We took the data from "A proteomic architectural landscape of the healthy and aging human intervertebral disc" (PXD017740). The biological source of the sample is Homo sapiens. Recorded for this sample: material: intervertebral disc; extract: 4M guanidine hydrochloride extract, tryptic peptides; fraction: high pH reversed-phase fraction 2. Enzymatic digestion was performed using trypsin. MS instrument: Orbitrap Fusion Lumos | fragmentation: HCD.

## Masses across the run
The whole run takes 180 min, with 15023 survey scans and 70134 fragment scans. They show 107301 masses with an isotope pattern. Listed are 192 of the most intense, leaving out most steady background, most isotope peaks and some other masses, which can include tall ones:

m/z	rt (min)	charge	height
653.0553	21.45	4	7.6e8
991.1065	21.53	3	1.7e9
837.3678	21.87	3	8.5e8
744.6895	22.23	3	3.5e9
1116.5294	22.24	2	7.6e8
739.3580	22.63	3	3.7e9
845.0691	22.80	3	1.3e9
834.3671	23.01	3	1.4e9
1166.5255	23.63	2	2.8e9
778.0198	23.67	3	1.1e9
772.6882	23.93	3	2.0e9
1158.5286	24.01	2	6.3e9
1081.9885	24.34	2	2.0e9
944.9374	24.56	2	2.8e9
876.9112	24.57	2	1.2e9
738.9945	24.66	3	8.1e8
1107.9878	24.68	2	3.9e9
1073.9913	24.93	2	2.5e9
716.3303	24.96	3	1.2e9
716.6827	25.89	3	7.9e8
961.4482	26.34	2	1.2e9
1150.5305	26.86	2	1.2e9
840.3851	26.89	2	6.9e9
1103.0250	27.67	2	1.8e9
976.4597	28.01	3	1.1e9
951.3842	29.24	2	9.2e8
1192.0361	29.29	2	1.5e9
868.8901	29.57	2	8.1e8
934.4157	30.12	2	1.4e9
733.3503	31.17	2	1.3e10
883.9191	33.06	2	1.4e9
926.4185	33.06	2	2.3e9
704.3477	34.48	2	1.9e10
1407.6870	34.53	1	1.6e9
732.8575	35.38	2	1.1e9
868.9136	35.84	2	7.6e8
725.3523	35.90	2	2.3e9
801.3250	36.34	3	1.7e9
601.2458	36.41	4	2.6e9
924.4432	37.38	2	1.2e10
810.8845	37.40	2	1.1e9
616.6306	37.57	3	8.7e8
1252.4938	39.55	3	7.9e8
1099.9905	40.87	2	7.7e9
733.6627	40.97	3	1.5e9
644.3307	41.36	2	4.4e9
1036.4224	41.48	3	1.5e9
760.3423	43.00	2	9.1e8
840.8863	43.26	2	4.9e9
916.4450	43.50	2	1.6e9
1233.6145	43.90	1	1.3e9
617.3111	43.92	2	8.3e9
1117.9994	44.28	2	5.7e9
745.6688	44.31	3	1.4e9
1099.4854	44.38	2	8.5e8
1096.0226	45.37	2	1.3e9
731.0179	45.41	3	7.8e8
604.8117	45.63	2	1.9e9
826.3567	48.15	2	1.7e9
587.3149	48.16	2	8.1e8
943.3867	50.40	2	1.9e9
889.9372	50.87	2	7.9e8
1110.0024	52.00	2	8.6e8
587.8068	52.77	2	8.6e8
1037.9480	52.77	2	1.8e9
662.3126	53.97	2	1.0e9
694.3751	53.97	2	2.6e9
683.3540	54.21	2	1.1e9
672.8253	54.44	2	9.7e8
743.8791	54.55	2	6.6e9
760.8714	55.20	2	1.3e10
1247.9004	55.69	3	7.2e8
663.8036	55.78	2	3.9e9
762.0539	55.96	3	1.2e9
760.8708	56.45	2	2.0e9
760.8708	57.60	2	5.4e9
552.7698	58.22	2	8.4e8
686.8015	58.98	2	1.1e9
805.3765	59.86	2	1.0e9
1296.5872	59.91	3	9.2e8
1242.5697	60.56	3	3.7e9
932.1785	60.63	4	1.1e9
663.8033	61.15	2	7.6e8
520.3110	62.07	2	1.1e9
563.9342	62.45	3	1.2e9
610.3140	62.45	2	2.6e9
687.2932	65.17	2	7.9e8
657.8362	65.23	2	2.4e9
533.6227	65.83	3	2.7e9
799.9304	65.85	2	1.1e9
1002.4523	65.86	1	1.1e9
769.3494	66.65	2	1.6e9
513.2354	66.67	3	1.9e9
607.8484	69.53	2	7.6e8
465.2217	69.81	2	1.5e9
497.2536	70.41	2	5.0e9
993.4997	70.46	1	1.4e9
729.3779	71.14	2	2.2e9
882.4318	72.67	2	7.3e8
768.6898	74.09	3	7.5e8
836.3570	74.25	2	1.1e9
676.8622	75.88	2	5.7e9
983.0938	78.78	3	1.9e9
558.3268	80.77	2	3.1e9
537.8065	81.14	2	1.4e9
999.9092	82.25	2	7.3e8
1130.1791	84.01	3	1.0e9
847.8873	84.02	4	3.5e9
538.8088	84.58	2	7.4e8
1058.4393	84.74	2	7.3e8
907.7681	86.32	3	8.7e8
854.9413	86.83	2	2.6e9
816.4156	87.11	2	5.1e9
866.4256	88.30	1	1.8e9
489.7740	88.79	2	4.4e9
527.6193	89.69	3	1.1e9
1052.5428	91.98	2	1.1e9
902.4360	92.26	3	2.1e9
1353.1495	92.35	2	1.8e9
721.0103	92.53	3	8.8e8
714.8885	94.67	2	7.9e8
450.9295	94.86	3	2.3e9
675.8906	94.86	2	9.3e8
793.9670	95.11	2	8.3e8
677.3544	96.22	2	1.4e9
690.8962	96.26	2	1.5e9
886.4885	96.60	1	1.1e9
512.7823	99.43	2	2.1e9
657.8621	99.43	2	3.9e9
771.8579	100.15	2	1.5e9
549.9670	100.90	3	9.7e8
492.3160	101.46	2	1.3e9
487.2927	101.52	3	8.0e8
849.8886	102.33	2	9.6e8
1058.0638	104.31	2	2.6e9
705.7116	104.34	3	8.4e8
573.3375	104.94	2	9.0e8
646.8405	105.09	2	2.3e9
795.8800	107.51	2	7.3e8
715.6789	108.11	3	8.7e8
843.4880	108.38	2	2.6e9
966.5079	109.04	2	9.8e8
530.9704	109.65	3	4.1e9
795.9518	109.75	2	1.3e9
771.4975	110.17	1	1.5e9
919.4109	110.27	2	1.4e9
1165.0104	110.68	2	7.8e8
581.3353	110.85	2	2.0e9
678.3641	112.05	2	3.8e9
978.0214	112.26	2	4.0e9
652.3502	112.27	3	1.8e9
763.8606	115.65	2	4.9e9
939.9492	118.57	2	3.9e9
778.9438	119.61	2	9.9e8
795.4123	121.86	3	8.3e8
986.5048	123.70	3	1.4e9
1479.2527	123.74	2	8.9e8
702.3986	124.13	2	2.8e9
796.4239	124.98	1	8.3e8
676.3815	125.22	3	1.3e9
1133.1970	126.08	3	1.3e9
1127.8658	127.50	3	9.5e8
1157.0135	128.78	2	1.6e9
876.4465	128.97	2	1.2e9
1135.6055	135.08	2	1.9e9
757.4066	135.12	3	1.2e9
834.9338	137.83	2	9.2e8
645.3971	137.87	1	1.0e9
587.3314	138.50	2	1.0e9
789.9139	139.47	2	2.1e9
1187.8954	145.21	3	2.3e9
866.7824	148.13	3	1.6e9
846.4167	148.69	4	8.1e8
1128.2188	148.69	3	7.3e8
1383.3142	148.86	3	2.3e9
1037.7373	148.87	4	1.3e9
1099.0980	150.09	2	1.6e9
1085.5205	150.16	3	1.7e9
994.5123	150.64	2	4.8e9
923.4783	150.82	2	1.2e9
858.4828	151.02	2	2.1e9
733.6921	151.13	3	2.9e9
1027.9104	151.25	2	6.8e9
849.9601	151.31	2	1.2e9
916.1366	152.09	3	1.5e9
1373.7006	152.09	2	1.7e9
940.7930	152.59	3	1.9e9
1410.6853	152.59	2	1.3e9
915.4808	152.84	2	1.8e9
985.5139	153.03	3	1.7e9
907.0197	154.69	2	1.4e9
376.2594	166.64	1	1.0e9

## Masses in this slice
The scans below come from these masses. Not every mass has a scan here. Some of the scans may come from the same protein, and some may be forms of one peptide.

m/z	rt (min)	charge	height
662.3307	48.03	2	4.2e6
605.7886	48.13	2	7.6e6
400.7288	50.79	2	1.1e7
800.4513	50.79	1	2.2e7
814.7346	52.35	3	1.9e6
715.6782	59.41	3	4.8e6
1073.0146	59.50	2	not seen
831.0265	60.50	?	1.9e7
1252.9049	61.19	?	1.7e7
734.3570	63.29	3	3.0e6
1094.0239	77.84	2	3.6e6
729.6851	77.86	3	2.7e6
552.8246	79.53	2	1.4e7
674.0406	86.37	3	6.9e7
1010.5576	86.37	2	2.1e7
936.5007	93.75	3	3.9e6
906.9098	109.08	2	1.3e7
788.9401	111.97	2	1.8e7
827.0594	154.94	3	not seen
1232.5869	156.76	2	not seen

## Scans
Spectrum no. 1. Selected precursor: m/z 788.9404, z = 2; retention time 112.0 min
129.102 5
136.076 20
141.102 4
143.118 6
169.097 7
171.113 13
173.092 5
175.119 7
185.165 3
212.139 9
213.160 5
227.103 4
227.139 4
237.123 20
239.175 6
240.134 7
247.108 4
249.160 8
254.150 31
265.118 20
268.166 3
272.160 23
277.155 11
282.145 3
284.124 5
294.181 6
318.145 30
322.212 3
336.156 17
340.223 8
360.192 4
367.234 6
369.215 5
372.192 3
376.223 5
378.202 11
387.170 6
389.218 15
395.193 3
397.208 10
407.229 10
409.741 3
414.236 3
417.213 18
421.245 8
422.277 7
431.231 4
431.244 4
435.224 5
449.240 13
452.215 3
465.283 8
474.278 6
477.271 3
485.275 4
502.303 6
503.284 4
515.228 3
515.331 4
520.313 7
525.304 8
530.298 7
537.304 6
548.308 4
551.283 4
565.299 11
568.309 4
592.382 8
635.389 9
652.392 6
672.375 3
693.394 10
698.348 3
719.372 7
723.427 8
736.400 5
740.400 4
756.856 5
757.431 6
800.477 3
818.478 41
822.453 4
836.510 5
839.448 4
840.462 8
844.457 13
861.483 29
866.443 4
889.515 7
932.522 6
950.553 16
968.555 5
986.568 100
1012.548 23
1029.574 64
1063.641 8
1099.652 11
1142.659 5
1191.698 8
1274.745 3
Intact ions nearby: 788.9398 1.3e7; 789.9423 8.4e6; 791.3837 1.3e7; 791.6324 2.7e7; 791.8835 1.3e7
Best match: VATYLPAPEGLK(+43.01)FK - 90%
Explained peaks: y1-H2O 129.102, immonium Y 136.076, a2 143.118, b2 171.113, b3-H2O 254.150, b3 272.160, y2-NH3 277.155, internal-PEG 284.124, y2 294.181, internal-ATY-H2O 318.145, internal-ATY 336.156, internal-TYL-H2O 360.192, internal-TYL 378.202, internal-PAPE 395.193, internal-PEGL 397.208, a4 407.229, b4-H2O 417.213, y7^2+ 431.244, b4 435.224, internal-ATYL 449.240, internal-PAPEG 452.215, y3 465.283, a5 520.313, b5-H2O 530.298, b5 548.308, internal-PAPEGL 565.299, internal-PEGLK(+43.01) 568.309, y5 635.389, y7-NH3 844.457, y7 861.483, y8 932.522, y9-NH3 1012.548, y9 1029.574, y10 1142.659

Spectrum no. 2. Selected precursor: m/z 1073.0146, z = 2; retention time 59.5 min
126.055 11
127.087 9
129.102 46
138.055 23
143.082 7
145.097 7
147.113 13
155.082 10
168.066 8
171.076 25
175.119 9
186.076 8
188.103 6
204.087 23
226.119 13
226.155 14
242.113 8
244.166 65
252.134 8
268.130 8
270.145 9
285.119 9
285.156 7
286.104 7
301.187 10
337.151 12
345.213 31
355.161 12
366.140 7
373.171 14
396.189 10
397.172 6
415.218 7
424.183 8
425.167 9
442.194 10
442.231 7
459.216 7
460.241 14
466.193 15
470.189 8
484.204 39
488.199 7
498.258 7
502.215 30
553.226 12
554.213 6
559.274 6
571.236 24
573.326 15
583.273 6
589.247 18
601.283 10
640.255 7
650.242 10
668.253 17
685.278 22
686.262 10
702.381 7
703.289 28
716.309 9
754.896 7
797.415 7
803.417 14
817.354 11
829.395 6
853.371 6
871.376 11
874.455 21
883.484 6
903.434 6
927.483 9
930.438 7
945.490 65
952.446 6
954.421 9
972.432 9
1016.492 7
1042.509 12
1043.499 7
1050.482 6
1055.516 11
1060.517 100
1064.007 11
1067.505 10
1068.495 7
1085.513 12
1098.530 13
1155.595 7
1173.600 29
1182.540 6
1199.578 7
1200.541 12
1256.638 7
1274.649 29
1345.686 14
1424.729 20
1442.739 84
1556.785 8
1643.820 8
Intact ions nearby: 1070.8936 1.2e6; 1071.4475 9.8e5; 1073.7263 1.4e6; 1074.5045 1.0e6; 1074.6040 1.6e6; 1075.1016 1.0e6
Best match: EDKESNPATIN(+0.98)AATELDTPK - 99%
Explained peaks: y1-H2O 129.102, internal-AA 143.082, y1 147.113, y2-H2O 226.155, y2 244.166, internal-PAT-H2O 252.134, internal-PAT 270.145, y3 345.213, b3-H2O 355.161, b3 373.171, internal-ATEL 415.218, y4-H2O 442.231, y4 460.241, b4-H2O 484.204, internal-PATIN(+0.98) 498.258, b4 502.215, b5-H2O 571.236, y5 573.326, b5 589.247, b6-H2O 685.278, b6-NH3 686.262, b6 703.289, y7 803.417, b8-H2O 853.371, b8 871.376, y8 874.455, y9-H2O 927.483, y9 945.490, b9-H2O 954.421, b9 972.432, y10-H2O 1042.509, y10-NH3 1043.499, y10 1060.517, precursor-H2O^2+ 1064.007, b10-H2O 1067.505, b10-NH3 1068.495, b10 1085.513, y11-H2O 1155.595, y11 1173.600, b11 1200.541, y12-H2O 1256.638, y12 1274.649, y13 1345.686, y14-H2O 1424.729, y14 1442.739, y15 1556.785, y16 1643.820

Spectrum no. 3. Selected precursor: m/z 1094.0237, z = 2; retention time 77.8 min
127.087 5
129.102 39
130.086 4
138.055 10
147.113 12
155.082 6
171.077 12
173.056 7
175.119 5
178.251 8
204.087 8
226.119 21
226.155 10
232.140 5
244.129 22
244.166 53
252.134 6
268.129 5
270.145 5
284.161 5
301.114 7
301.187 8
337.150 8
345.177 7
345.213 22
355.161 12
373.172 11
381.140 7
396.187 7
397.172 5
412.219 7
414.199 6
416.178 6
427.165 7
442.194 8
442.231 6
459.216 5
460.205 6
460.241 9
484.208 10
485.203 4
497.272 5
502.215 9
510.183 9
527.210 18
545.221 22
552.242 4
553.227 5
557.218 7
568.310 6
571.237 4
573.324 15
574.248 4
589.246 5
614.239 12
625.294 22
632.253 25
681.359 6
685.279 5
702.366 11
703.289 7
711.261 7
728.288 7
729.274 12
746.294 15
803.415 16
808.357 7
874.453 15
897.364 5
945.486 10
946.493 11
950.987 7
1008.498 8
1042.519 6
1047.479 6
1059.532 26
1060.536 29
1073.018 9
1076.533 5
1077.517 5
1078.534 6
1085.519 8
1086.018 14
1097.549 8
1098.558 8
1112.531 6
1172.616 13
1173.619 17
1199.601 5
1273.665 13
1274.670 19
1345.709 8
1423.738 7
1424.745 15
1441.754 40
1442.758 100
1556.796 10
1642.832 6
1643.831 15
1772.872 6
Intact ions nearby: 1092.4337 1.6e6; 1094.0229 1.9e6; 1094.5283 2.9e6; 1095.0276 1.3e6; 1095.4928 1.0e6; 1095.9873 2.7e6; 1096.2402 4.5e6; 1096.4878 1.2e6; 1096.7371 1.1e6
Relative to scan 2, the neutral mass is about 42.02 Da heavier. The peaks in common include scan 2's y1, y2, y3, y4, y5, y7, y8 and y9.
Best match: (+43.01)-EDKESNPATINAATELDTPK - 70% / EDK(+43.01)ESNPATINAATELDTPK - 20% / another sequence or form - 10%
Same sequence; the site is what is uncertain.
Explained peaks (top candidate): y1-H2O 129.102, y1-NH3 130.086, y1 147.113, b1 173.056, internal-AAT-H2O 226.119, y2-H2O 226.155, internal-AAT 244.129, y2 244.166, internal-PAT-H2O 252.134, internal-PAT 270.145, internal-KES 345.177, y3 345.213, internal-DKE-H2O 355.161, internal-DKE 373.172, b3 416.178, y4-H2O 442.231, internal-DKES 460.205, y4 460.241, internal-PATIN 497.272, b4-H2O 527.210, b4 545.221, internal-PATINA 568.310, y5 573.324, b5-H2O 614.239, b5 632.253, y6 702.366, b6-H2O 728.288, b6-NH3 729.274, b6 746.294, y7 803.415, y8 874.453, b8-NH3 897.364, y9 945.486, y9 isotope 946.493, y10 1059.532, y10 isotope 1060.536, precursor-NH3^2+ 1085.519, precursor-NH3^2+ isotope 1086.018, y11 1172.616, y11 isotope 1173.619, y12 1273.665, y12 isotope 1274.670, y14-H2O 1423.738, y14 1441.754, y16 1642.832

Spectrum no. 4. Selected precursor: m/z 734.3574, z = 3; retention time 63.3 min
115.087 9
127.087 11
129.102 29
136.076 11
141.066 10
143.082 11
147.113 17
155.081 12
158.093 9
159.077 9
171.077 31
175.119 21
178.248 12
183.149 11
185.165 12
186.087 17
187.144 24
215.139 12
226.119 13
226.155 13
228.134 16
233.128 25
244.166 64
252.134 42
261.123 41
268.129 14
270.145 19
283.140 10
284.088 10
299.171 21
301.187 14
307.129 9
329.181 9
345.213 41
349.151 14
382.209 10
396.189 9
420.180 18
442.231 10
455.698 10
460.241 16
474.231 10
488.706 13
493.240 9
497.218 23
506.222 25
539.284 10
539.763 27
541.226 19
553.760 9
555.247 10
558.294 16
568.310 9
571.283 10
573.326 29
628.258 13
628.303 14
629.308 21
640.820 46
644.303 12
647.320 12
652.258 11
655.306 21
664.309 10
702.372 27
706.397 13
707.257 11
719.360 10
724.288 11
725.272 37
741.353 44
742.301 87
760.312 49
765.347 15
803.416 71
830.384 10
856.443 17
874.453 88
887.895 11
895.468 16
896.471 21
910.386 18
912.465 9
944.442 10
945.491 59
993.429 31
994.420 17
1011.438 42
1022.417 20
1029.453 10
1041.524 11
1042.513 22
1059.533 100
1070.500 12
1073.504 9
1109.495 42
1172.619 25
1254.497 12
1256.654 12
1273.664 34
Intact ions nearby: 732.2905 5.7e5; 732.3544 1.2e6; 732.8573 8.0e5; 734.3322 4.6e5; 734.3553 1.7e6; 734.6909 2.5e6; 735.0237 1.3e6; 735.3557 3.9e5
Compared with scan 2, this peptide measures about 56.04 Da heavier. Recurring here: scan 2's y1, y2, y3, y4, y5, y7, y8 and y9.
Best match: (+57.02)-EDKESNPATINAATELDTPK - 50% / E(+57.02)DKESNPATINAATELDTPK - 10% / ED(+57.02)KESNPATINAATELDTPK - 5% / another sequence or form - 35%
Same sequence; the site is what is uncertain.
Explained peaks (top candidate): internal-AA-CO 115.087, y1-H2O 129.102, internal-AA 143.082, y1 147.113, internal-NA-CO 158.093, a1 159.077, internal-NA 186.087, internal-TI-CO 187.144, internal-TI 215.139, y2-H2O 226.155, internal-IN 228.134, y2 244.166, internal-PAT-H2O 252.134, internal-PAT 270.145, internal-NPA 283.140, b2-H2O 284.088, internal-INA 299.171, internal-TIN 329.181, y3 345.213, b7-H2O^2+ 420.180, y4-H2O 442.231, b8-H2O^2+ 455.698, y4 460.241, b9-H2O^2+ 506.222, b4-H2O 541.226, internal-PATINA 568.310, y5 573.326, b5-H2O 628.258, b12-H2O^2+ 655.306, b12^2+ 664.309, y6 702.372, b14-H2O^2+ 741.353, b6-H2O 742.301, b6 760.312, y7 803.416, y8-H2O 856.443, y8 874.453, b8-H2O 910.386, y9 945.491, b9-H2O 1011.438, b9 1029.453, y10-H2O 1041.524, y10-NH3 1042.513, y10 1059.533, y11 1172.619, y12 1273.664

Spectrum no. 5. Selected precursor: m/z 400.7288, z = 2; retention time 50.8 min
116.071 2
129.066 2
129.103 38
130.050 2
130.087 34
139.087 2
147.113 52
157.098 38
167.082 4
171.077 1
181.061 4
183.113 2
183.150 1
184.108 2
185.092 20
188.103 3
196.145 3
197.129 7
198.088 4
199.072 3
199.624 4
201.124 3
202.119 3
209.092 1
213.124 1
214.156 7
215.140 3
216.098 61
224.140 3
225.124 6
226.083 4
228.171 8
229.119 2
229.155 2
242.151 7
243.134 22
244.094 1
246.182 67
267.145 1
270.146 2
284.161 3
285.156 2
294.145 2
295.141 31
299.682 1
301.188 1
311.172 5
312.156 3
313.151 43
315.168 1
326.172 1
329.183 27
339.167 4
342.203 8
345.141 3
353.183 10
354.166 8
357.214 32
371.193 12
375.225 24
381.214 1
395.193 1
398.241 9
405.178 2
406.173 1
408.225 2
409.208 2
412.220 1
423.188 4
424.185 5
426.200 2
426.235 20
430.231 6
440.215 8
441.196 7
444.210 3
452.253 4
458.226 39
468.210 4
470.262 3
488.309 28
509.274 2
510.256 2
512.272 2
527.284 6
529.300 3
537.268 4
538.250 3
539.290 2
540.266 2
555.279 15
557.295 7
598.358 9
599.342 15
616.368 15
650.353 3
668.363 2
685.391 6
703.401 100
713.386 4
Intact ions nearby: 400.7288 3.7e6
Best match: PSQIEVK - 99%
Explained peaks: y1-H2O 129.103, y1-NH3 130.087, y1 147.113, a2 157.098, b2-H2O 167.082, b2 185.092, internal-SQ-CO 188.103, internal-SQ-H2O 198.088, internal-EV-CO 201.124, internal-QI-CO 214.156, internal-IE-CO 215.140, internal-SQ 216.098, internal-IE-H2O 225.124, y2-H2O 228.171, internal-EV 229.119, y2-NH3 229.155, internal-QI 242.151, internal-IE 243.134, y2 246.182, a3 285.156, b3-H2O 295.141, y5-H2O^2+ 299.682, internal-SQI-H2O 311.172, b3 313.151, internal-SQI 329.183, internal-IEV 342.203, internal-QIE-H2O 353.183, y3-H2O 357.214, internal-QIE 371.193, y3 375.225, a4 398.241, b4-H2O 408.225, b4-NH3 409.208, b4 426.235, internal-SQIE 458.226, internal-QIEV 470.262, y4 488.309, a5 527.284, b5-H2O 537.268, b5-NH3 538.250, b5 555.279, y5-H2O 598.358, y5-NH3 599.342, y5 616.368, y6-H2O 685.391, y6 703.401

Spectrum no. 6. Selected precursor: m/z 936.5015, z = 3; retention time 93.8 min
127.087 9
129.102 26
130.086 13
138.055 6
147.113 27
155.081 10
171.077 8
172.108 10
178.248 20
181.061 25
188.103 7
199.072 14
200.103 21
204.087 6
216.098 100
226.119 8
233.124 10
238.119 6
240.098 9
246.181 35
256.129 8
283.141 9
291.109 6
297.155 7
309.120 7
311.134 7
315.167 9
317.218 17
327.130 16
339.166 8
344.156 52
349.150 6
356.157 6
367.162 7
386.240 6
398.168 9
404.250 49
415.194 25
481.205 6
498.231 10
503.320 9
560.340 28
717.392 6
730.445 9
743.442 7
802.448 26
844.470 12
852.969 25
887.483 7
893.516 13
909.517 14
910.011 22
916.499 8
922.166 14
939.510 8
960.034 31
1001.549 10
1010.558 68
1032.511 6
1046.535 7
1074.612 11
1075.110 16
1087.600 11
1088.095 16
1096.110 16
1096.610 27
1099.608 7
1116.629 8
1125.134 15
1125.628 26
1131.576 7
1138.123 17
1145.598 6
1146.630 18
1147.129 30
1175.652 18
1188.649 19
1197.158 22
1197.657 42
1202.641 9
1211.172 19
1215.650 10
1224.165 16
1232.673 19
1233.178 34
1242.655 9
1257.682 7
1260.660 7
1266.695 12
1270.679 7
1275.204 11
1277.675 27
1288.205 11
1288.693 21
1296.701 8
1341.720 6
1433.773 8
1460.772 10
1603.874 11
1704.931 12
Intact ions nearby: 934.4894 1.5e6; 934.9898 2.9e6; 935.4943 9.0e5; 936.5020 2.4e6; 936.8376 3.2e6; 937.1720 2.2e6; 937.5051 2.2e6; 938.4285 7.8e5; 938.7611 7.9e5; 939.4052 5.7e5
Best match: SQQATTK(+43.01)TTLTGLRPGTEYGIGVSAVK - 90%
Explained peaks: internal-PG-CO 127.087, y1-H2O 129.102, y1-NH3 130.086, y1 147.113, internal-PG 155.081, internal-QA-CO 172.108, a2 188.103, b2-NH3 199.072, internal-QA 200.103, b2 216.098, internal-PGT-H2O 238.119, y2 246.181, internal-PGT 256.129, internal-GVSA 315.167, y3 317.218, b3-NH3 327.130, b3 344.156, y4-H2O 386.240, b4-NH3 398.168, y4 404.250, b4 415.194, b5-H2O 498.231, y5 503.320, y6 560.340, y14^2+ 717.392, y8 730.445, y16^2+ 802.448, y17^2+ 852.969, y9 893.516, y18^2+ 909.517, y18^2+ isotope 910.011, y19^2+ 960.034, y20-H2O^2+ 1001.549, y20^2+ 1010.558, y21-NH3^2+ 1087.600, y21-NH3^2+ isotope 1088.095, y21^2+ 1096.110, y21^2+ isotope 1096.610, y22-NH3^2+ 1138.123, y22^2+ 1146.630, y22^2+ isotope 1147.129, y23-NH3^2+ 1188.649, y23^2+ 1197.158, y23^2+ isotope 1197.657, y24-NH3^2+ 1224.165, y24^2+ 1232.673, y24^2+ isotope 1233.178, y13 1277.675, y25^2+ 1296.701, y14 1433.773, y16 1603.874, y17 1704.931

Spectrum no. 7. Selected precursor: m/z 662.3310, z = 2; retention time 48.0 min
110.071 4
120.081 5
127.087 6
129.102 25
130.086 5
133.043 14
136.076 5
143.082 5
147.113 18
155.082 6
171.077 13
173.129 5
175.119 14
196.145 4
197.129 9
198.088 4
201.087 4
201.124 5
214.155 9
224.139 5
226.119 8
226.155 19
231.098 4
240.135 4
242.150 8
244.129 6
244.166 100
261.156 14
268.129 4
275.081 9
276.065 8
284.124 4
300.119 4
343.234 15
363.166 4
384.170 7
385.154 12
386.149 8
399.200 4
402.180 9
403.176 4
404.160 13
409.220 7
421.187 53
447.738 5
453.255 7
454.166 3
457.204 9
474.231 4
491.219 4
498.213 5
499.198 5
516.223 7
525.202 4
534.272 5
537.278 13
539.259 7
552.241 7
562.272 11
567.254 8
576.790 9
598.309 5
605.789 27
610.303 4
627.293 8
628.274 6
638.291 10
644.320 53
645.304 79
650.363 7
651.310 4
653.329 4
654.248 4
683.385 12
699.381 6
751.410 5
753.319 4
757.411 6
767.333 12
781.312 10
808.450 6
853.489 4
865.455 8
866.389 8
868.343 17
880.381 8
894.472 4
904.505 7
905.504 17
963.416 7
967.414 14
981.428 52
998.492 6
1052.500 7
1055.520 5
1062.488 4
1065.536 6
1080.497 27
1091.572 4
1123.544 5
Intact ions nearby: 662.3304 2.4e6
Best match: ISGGDHAEVDVPK - 99%
Explained peaks: immonium H 110.071, y1-H2O 129.102, y1-NH3 130.086, y1 147.113, a2 173.129, b2 201.124, y2-H2O 226.155, b3-H2O 240.135, y2 244.166, y3 343.234, b8^2+ 384.170, y8^2+ 447.738, b10^2+ 491.219, a6 539.259, y11^2+ 562.272, b6 567.254, y12^2+ 605.789, b7 638.291, precursor-H2O^2+ 653.329, y7 757.411, b8 767.333, y8 894.472, b10-H2O 963.416, b10 981.428, a11 1052.500, b11-H2O 1062.488, b11 1080.497, y11 1123.544

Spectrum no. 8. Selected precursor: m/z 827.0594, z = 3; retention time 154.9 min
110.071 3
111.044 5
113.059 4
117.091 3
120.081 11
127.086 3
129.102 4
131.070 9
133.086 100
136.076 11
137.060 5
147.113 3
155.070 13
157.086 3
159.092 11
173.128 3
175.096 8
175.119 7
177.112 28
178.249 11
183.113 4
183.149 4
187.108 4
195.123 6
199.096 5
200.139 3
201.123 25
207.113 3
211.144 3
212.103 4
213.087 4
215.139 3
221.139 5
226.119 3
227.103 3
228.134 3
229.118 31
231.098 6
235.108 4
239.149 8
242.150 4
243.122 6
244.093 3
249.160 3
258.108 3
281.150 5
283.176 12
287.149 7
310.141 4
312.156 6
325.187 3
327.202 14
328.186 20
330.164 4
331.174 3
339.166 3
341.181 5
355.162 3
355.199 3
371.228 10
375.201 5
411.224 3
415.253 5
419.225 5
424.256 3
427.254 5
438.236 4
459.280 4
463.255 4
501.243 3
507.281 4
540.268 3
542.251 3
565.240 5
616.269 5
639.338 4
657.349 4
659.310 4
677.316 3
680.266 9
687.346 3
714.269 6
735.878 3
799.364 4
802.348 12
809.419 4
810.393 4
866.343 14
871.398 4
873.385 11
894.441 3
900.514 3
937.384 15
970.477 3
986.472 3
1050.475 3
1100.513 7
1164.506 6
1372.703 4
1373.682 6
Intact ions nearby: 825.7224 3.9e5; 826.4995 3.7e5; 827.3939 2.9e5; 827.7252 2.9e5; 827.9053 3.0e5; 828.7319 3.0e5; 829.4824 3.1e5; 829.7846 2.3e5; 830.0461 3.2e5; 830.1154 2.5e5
Best match: DLVVTEVTEETVNLAWDNEM(+15.99)R - 99%
Explained peaks: immonium W 159.092, y1 175.119, a2 201.123, b2 229.118, internal-VTE-H2O 312.156, internal-VNL 327.202, b3 328.186, internal-VTE 330.164, b4 427.254, y4-CH4SO 501.243, y4 565.240, y5-CH4SO 616.269, b6-H2O 639.338, b6 657.349, y5 680.266, y6-CH4SO 802.348, y6 866.343, y7-CH4SO 873.385, y7 937.384, y8-CH4SO 986.472, y8 1050.475, y9-CH4SO 1100.513, y9 1164.506

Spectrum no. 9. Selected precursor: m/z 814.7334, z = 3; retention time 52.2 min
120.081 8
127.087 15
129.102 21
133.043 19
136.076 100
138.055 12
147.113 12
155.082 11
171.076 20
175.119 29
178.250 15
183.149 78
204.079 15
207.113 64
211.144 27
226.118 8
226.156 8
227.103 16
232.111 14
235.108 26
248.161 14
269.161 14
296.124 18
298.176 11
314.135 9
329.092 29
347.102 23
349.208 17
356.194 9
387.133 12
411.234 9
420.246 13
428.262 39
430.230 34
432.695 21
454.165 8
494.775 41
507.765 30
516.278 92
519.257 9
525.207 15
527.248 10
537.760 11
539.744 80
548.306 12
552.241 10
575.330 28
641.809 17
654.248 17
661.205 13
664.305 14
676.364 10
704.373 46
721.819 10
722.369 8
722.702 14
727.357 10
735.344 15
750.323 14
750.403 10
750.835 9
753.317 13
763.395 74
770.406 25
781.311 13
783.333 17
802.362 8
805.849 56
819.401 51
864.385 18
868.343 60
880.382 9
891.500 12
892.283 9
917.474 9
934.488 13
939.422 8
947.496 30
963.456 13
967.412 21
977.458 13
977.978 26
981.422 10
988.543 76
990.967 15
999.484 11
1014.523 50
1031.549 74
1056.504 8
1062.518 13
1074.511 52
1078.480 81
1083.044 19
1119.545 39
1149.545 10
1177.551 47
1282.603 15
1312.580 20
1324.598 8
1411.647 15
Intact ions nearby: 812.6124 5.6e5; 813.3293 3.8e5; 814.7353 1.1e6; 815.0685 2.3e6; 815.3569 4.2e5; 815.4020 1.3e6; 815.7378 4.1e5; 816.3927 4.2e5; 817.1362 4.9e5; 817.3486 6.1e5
Best match: YAPISGGDHAEVDVPK(+43.01)SQQATTK - 90%
Explained peaks: y1-H2O 129.102, immonium Y 136.076, y1 147.113, a2 207.113, b2 235.108, y2 248.161, internal-PIS 298.176, y3 349.208, internal-PK(+43.01)S 356.194, y4 420.246, y9-NH3^2+ 507.765, y9^2+ 516.278, internal-PISGGD 527.248, y5 548.306, y6 676.364, y7 763.395, y8-NH3 917.474, y8 934.488, y19-NH3^2+ 990.967, y19^2+ 999.484, y9-NH3 1014.523, y9 1031.549, b13 1312.580, b14 1411.647

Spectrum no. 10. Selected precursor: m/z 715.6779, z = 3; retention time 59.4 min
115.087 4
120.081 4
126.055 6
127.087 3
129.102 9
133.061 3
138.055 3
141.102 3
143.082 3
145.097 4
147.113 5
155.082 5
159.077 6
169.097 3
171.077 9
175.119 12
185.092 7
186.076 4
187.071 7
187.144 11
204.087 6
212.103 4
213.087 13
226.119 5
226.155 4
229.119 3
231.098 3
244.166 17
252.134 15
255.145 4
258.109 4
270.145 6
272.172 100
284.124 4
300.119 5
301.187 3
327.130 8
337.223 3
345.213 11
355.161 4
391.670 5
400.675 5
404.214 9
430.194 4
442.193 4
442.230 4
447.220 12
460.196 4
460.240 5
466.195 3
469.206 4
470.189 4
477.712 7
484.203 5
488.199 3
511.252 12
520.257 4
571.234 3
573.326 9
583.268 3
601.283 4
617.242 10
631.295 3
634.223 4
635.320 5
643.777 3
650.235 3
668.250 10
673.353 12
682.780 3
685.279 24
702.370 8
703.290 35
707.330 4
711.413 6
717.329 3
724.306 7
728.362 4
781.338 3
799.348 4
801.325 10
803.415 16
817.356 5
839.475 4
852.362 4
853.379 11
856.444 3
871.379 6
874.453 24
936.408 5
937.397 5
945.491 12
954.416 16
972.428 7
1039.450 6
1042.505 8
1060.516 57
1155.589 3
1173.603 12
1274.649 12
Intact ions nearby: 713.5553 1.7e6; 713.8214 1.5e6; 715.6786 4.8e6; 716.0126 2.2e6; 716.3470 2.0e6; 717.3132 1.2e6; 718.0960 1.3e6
The same neutral mass as scan 2, in a different charge state and at about the same time. The peaks in common include that scan's y4, y5, y7, y8, y9, y10, y11 and y12.
Best match: EDKESNPATIN(+0.98)AATELDTPK - 99%
Explained peaks: internal-AA-CO 115.087, y1-H2O 129.102, internal-PA-CO 141.102, internal-AA 143.082, y1 147.113, internal-N(+0.98)A-CO 159.077, internal-PA 169.097, internal-N(+0.98)A 187.071, internal-NP 212.103, internal-TE-H2O 213.087, y2-H2O 226.155, internal-IN(+0.98) 229.119, internal-TE 231.098, y2 244.166, internal-PAT-H2O 252.134, internal-N(+0.98)AA 258.109, internal-PAT 270.145, y3 345.213, b3-H2O 355.161, b7-H2O^2+ 391.670, b7^2+ 400.675, y4-H2O 442.230, y4 460.240, b9-H2O^2+ 477.712, b4-H2O 484.203, b5-H2O 571.234, y5 573.326, y13^2+ 673.353, b6-H2O 685.279, y6 702.370, b6 703.290, y7 803.415, y8-H2O 856.444, b8 871.379, y8 874.453, y9 945.491, b9-H2O 954.416, b9 972.428, y10-H2O 1042.505, y10 1060.516, y11-H2O 1155.589, y11 1173.603, y12 1274.649

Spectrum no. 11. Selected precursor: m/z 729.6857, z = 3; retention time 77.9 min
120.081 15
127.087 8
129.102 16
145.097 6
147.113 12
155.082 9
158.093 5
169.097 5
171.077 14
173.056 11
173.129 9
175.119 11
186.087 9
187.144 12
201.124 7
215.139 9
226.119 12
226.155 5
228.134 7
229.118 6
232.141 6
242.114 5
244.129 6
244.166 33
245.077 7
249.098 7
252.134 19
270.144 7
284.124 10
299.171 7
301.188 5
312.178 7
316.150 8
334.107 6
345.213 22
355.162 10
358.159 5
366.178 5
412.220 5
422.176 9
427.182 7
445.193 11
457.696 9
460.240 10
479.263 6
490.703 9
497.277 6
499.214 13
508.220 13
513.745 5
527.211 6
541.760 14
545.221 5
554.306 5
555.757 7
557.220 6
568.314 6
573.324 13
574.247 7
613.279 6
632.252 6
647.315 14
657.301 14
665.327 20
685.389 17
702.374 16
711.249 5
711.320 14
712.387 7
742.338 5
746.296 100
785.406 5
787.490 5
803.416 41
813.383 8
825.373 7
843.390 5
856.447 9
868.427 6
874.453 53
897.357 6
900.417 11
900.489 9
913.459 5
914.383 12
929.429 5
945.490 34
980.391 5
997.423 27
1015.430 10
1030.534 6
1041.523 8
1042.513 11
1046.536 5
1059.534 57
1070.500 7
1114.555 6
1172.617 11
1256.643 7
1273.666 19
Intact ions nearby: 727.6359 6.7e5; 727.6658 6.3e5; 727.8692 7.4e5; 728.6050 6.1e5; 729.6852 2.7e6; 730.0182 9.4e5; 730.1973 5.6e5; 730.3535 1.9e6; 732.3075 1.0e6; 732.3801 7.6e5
Best match: (+43.01)-EDKESNPATINAATELDTPK - 40% / another sequence or form - 60%
Explained peaks: y1-H2O 129.102, y1 147.113, internal-NA-CO 158.093, internal-PA 169.097, b1 173.056, internal-NA 186.087, internal-TI-CO 187.144, internal-LD-CO 201.124, internal-TI 215.139, y2-H2O 226.155, internal-IN 228.134, internal-LD 229.118, internal-DK 244.129, y2 244.166, internal-PAT-H2O 252.134, internal-PAT 270.144, internal-INA 299.171, y3 345.213, internal-ELD 358.159, b7^2+ 422.176, b8^2+ 457.696, y4 460.240, b9-H2O^2+ 499.214, b9^2+ 508.220, b4-H2O 527.211, b4 545.221, b10-H2O^2+ 555.757, internal-PATINA 568.314, y5 573.324, b5 632.252, b12^2+ 657.301, y6 702.374, b6 746.296, y7-H2O 785.406, y7 803.416, y8-H2O 856.447, y8 874.453, b8-NH3 897.357, b8 914.383, y9 945.490, b9-H2O 997.423, b9 1015.430, y10-H2O 1041.523, y10-NH3 1042.513, y10 1059.534, y11 1172.617, y12-NH3 1256.643, y12 1273.666

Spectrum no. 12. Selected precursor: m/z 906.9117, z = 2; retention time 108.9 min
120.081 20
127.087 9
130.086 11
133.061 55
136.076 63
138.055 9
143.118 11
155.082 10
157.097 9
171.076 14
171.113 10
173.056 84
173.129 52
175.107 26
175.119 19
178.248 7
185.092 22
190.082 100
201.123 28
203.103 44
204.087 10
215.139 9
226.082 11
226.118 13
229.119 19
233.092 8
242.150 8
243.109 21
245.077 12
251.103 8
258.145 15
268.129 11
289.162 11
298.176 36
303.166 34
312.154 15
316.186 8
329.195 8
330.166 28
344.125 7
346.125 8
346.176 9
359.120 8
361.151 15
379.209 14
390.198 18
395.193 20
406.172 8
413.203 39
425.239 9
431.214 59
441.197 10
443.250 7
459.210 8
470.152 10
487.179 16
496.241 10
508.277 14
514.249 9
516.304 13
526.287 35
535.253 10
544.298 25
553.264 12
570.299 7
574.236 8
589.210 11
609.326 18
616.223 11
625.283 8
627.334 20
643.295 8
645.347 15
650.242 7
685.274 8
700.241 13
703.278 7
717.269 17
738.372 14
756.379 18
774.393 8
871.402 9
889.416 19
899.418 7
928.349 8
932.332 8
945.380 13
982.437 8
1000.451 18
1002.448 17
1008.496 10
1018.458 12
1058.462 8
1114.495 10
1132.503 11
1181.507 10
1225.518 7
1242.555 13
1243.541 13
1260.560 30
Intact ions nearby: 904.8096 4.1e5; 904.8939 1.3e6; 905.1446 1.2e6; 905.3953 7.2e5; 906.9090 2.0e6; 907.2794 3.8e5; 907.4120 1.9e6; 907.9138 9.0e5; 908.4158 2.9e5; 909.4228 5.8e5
Best match: TTIDLTEDENQYSIGN - 99%
Explained peaks: y1 133.061, immonium Y 136.076, internal-IG-CO 143.118, internal-IG 171.113, y2-NH3 173.056, internal-SI-CO 173.129, a2 175.107, b2-H2O 185.092, y2 190.082, internal-SI 201.123, b2 203.103, internal-TI 215.139, internal-ID 229.119, internal-YS-H2O 233.092, internal-NQ 243.109, internal-ED 245.077, internal-YS 251.103, internal-SIG 258.145, b3-H2O 298.176, y3 303.166, internal-TID-H2O 312.154, b3 316.186, internal-TID 330.166, internal-TED 346.125, internal-DEN 359.120, y4 390.198, internal-NQY 406.172, b4-H2O 413.203, b4 431.214, internal-TIDL 443.250, internal-DLTE 459.210, internal-DENQ 487.179, a5 516.304, b5-H2O 526.287, y5-H2O 535.253, b5 544.298, y5 553.264, b6-H2O 627.334, b6 645.347, b7-H2O 756.379, b7 774.393, b8-H2O 871.402, b8 889.416, b9-H2O 1000.451, b9 1018.458, b10-H2O 1114.495, b10 1132.503, b11-H2O 1242.555, b11-NH3 1243.541, b11 1260.560

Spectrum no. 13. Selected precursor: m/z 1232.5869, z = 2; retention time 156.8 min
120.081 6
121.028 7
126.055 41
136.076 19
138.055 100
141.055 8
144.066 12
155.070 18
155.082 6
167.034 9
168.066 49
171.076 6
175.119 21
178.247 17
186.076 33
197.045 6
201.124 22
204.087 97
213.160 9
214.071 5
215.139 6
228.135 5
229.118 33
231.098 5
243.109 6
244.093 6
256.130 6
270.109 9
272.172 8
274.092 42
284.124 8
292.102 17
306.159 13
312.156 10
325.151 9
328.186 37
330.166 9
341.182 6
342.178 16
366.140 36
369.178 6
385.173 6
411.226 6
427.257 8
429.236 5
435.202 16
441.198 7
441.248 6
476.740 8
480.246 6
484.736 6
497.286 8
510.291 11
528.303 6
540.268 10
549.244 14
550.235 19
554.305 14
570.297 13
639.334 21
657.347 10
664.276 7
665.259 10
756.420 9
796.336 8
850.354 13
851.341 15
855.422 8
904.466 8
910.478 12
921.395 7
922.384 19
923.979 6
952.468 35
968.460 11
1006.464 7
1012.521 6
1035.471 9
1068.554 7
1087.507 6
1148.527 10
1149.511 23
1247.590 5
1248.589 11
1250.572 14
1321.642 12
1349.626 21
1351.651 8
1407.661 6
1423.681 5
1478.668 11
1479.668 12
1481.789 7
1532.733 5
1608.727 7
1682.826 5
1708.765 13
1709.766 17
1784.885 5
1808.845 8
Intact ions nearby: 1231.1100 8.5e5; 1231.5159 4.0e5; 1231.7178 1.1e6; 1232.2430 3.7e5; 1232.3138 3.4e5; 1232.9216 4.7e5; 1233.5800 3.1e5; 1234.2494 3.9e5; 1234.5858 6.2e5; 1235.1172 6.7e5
Relative to scan 8, this peptide measures about 15.00 Da lighter. The peaks in common include that scan's b2, b3, b4, b6 and y1. Shifted by that mass: scan 8's y4 to 550.235, y5 to 665.259, y6 to 851.341, y7 to 922.384, y8 to 1035.471.
Best match: DLVVTEVTEETVNLAWDN(+0.98)EMR - 95%
Explained peaks: y1 175.119, a2 201.124, b2 229.118, y2 306.159, internal-VTE-H2O 312.156, b3 328.186, internal-VTE 330.166, b4 427.257, internal-VVTE 429.236, y3 435.202, b5-H2O 510.291, b5 528.303, y4 550.235, b6-H2O 639.334, b6 657.347, y5 665.259, b7 756.420, y6 851.341, y7 922.384, y8 1035.471, y9 1149.511, y10 1248.589, y11 1349.626, y12 1478.668, y12 isotope 1479.668, y14 1708.765, y14 isotope 1709.766

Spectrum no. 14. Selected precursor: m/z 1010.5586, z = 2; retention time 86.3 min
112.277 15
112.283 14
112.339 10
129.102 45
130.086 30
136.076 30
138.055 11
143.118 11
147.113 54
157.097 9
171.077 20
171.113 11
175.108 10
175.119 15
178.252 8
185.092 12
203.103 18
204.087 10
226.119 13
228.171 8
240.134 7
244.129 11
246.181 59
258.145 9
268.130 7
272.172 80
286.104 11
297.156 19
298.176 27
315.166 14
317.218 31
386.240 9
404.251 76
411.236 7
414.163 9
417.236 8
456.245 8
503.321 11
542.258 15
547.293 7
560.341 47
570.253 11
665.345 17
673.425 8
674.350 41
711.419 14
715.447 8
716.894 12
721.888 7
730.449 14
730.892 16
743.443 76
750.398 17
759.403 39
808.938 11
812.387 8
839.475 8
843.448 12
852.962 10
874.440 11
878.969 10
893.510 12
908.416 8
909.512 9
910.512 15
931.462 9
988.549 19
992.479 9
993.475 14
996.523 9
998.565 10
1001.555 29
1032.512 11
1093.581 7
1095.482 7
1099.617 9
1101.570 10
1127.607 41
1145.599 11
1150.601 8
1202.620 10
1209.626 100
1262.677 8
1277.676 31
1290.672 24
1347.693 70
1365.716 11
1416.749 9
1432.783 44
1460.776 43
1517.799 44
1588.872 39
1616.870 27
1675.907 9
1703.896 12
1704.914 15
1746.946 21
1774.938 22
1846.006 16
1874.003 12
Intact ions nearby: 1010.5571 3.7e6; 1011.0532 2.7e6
Against scan 6, the neutral mass is about 787.38 Da lighter. Shared peaks include scan 6's y4, y5, y6, y8, y9, y13, y17^2+ and y18^2+.
Best match: TTLTGLRPGTEYGIGVSAVK - 99%
Explained peaks: y1-H2O 129.102, y1-NH3 130.086, immonium Y 136.076, internal-GL-CO 143.118, y1 147.113, internal-GV 157.097, internal-GL 171.113, a2 175.108, b2-H2O 185.092, b2 203.103, internal-GVS-H2O 226.119, y2-H2O 228.171, internal-VSA-H2O 240.134, internal-GVS 244.129, y2 246.181, internal-VSA 258.145, b3-H2O 298.176, internal-GVSA 315.166, y3 317.218, y4-H2O 386.240, y4 404.251, b4 417.236, b5-H2O 456.245, y5 503.321, y6 560.341, b13-H2O^2+ 665.345, y7 673.425, b13^2+ 674.350, a7 715.447, b14-H2O^2+ 721.888, y8 730.449, b14^2+ 730.892, b7 743.443, b15-H2O^2+ 750.398, b15^2+ 759.403, b16^2+ 808.938, b17-H2O^2+ 843.448, y17^2+ 852.962, b18-H2O^2+ 878.969, y9 893.510, y18^2+ 909.512, b10 998.565, precursor-H2O^2+ 1001.555, a11 1099.617, b11 1127.607, a12 1262.677, y13 1277.676, b12 1290.672, b13 1347.693, y14-NH3 1416.749, a14 1432.783, b14 1460.776, b15 1517.799, a16 1588.872, b16 1616.870, a17 1675.907, b17 1703.896, a18 1746.946, b18 1774.938, a19 1846.006, b19 1874.003

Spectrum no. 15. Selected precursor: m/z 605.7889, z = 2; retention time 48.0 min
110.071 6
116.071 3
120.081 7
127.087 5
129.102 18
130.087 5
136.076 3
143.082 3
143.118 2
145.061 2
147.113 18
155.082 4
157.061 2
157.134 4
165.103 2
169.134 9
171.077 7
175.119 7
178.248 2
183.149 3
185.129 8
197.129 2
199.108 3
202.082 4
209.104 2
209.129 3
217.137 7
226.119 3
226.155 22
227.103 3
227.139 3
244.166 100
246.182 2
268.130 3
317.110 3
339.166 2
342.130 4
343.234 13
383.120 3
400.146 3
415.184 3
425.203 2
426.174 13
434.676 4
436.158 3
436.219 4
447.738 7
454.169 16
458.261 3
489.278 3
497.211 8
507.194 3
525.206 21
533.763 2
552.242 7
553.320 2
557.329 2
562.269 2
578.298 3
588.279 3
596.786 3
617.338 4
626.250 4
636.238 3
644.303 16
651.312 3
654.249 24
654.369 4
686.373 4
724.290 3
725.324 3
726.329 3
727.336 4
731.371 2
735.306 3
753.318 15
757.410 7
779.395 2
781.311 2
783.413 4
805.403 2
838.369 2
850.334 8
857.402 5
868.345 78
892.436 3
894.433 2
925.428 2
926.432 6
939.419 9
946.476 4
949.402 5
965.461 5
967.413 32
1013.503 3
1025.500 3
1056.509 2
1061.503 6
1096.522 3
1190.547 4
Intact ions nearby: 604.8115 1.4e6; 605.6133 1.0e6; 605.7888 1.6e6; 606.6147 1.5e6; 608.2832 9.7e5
Against scan 7, the neutral mass is about 113.08 Da lighter. Shared peaks include that scan's y1, y2, y3, y7, y8^2+ and y11^2+. Shifted by that mass, divided by the ion's charge: scan 7's b6 to 454.169 (b5 here), b7 to 525.206 (b6 here), b8 to 654.249 (b7 here), b10 to 868.345 (b9 here), b10^2+ to 434.676 (b9^2+ here).
Best match: SGGDHAEVDVPK - 99%
Explained peaks: immonium H 110.071, y1-H2O 129.102, y1-NH3 130.087, b2 145.061, y1 147.113, internal-VP-CO 169.134, internal-VP 197.129, b3 202.082, internal-HA 209.104, y2-H2O 226.155, y2-NH3 227.139, y2 244.166, b4 317.110, y3 343.234, internal-AEVD 415.184, a5 426.174, b9^2+ 434.676, b5-H2O 436.158, y8^2+ 447.738, b5 454.169, y4 458.261, a6 497.211, b6-H2O 507.194, b6 525.206, y10^2+ 533.763, y5 557.329, y11^2+ 562.269, precursor-H2O^2+ 596.786, a7 626.250, b7-H2O 636.238, b7 654.249, y6 686.373, a8 725.324, b8-H2O 735.306, b8 753.318, y7 757.410, b9-H2O 850.334, b9 868.345, a10 939.419, b10-H2O 949.402, b10 967.413

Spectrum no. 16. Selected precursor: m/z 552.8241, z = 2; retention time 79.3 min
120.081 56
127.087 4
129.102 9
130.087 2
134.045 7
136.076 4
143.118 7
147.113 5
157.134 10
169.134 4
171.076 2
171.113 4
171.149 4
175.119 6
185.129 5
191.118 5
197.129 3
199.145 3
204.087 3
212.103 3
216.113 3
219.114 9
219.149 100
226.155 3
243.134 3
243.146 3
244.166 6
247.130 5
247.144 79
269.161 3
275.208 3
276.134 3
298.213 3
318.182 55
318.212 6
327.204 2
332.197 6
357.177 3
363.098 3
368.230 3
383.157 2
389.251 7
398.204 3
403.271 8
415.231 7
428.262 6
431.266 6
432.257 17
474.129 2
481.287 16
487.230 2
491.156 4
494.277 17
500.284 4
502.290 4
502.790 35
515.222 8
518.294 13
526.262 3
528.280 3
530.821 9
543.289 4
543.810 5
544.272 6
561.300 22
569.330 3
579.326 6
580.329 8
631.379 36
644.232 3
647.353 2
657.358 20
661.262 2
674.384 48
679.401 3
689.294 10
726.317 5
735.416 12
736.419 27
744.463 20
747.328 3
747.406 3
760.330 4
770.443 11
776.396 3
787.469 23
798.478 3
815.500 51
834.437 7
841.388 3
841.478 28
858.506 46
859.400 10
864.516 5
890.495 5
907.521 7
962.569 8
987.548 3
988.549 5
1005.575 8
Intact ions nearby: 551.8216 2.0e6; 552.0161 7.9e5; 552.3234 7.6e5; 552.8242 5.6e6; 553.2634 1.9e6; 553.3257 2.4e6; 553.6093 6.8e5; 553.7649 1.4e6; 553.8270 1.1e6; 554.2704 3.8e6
Best match: VFAILENK(+43.01)K - 90%
Explained peaks: immonium F 120.081, y1-H2O 129.102, y1-NH3 130.087, y1 147.113, internal-AI-CO 157.134, internal-AI 185.129, internal-FA-CO 191.118, internal-FA 219.114, a2 219.149, internal-LE 243.134, b2 247.144, internal-AIL 298.213, b3 318.182, y2 318.212, internal-FAI 332.197, internal-LEN 357.177, a4 403.271, y3-NH3 415.231, b4 431.266, y3 432.257, internal-LENK(+43.01) 528.280, y4-H2O 543.289, y4-NH3 544.272, y4 561.300, y5-NH3 657.358, y5 674.384, y6-NH3 770.443, y6 787.469, y7-NH3 841.478, y7 858.506, y8-NH3 988.549, y8 1005.575

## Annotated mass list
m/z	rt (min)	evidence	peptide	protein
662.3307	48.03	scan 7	ISGGDHAEVDVPK	TNC
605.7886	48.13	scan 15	SGGDHAEVDVPK	TNC
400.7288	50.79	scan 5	PSQIEVK	TNC
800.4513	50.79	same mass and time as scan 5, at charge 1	PSQIEVK	TNC
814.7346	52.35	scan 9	YAPISGGDHAEVDVPK(+43.01)SQQATTK	TNC
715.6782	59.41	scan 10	EDKESNPATIN(+0.98)AATELDTPK	TNC
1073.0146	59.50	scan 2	EDKESNPATIN(+0.98)AATELDTPK	TNC
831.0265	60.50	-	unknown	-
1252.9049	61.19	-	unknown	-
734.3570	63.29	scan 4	(+57.02)-EDKESNPATINAATELDTPK (uncertain)	TNC, if the peptide is right
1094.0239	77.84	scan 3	(+43.01)-EDKESNPATINAATELDTPK (site uncertain)	TNC
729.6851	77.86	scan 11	(+43.01)-EDKESNPATINAATELDTPK (only a guess)	TNC, if the peptide is right
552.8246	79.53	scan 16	VFAILENK(+43.01)K	TNC
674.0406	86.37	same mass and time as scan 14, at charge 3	TTLTGLRPGTEYGIGVSAVK	TNC
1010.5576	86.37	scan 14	TTLTGLRPGTEYGIGVSAVK	TNC
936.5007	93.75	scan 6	SQQATTK(+43.01)TTLTGLRPGTEYGIGVSAVK	TNC
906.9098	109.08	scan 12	TTIDLTEDENQYSIGN	TNC
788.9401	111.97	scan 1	VATYLPAPEGLK(+43.01)FK	TNC
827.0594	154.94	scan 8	DLVVTEVTEETVNLAWDNEM(+15.99)R	TNC
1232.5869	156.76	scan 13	DLVVTEVTEETVNLAWDN(+0.98)EMR	TNC

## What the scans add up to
- Scans 1, 2, 3, 5, 6, 7, 8, 9, 10, 12, 13, 14, 15 and 16: 11 peptides of Tenascin (TNC, P24821). These scans cover residues 628-648, 692-700, 708-721, 806-812, 847-862 and 927-989 of its 2201 residues. Scans 4 and 11 may belong here too.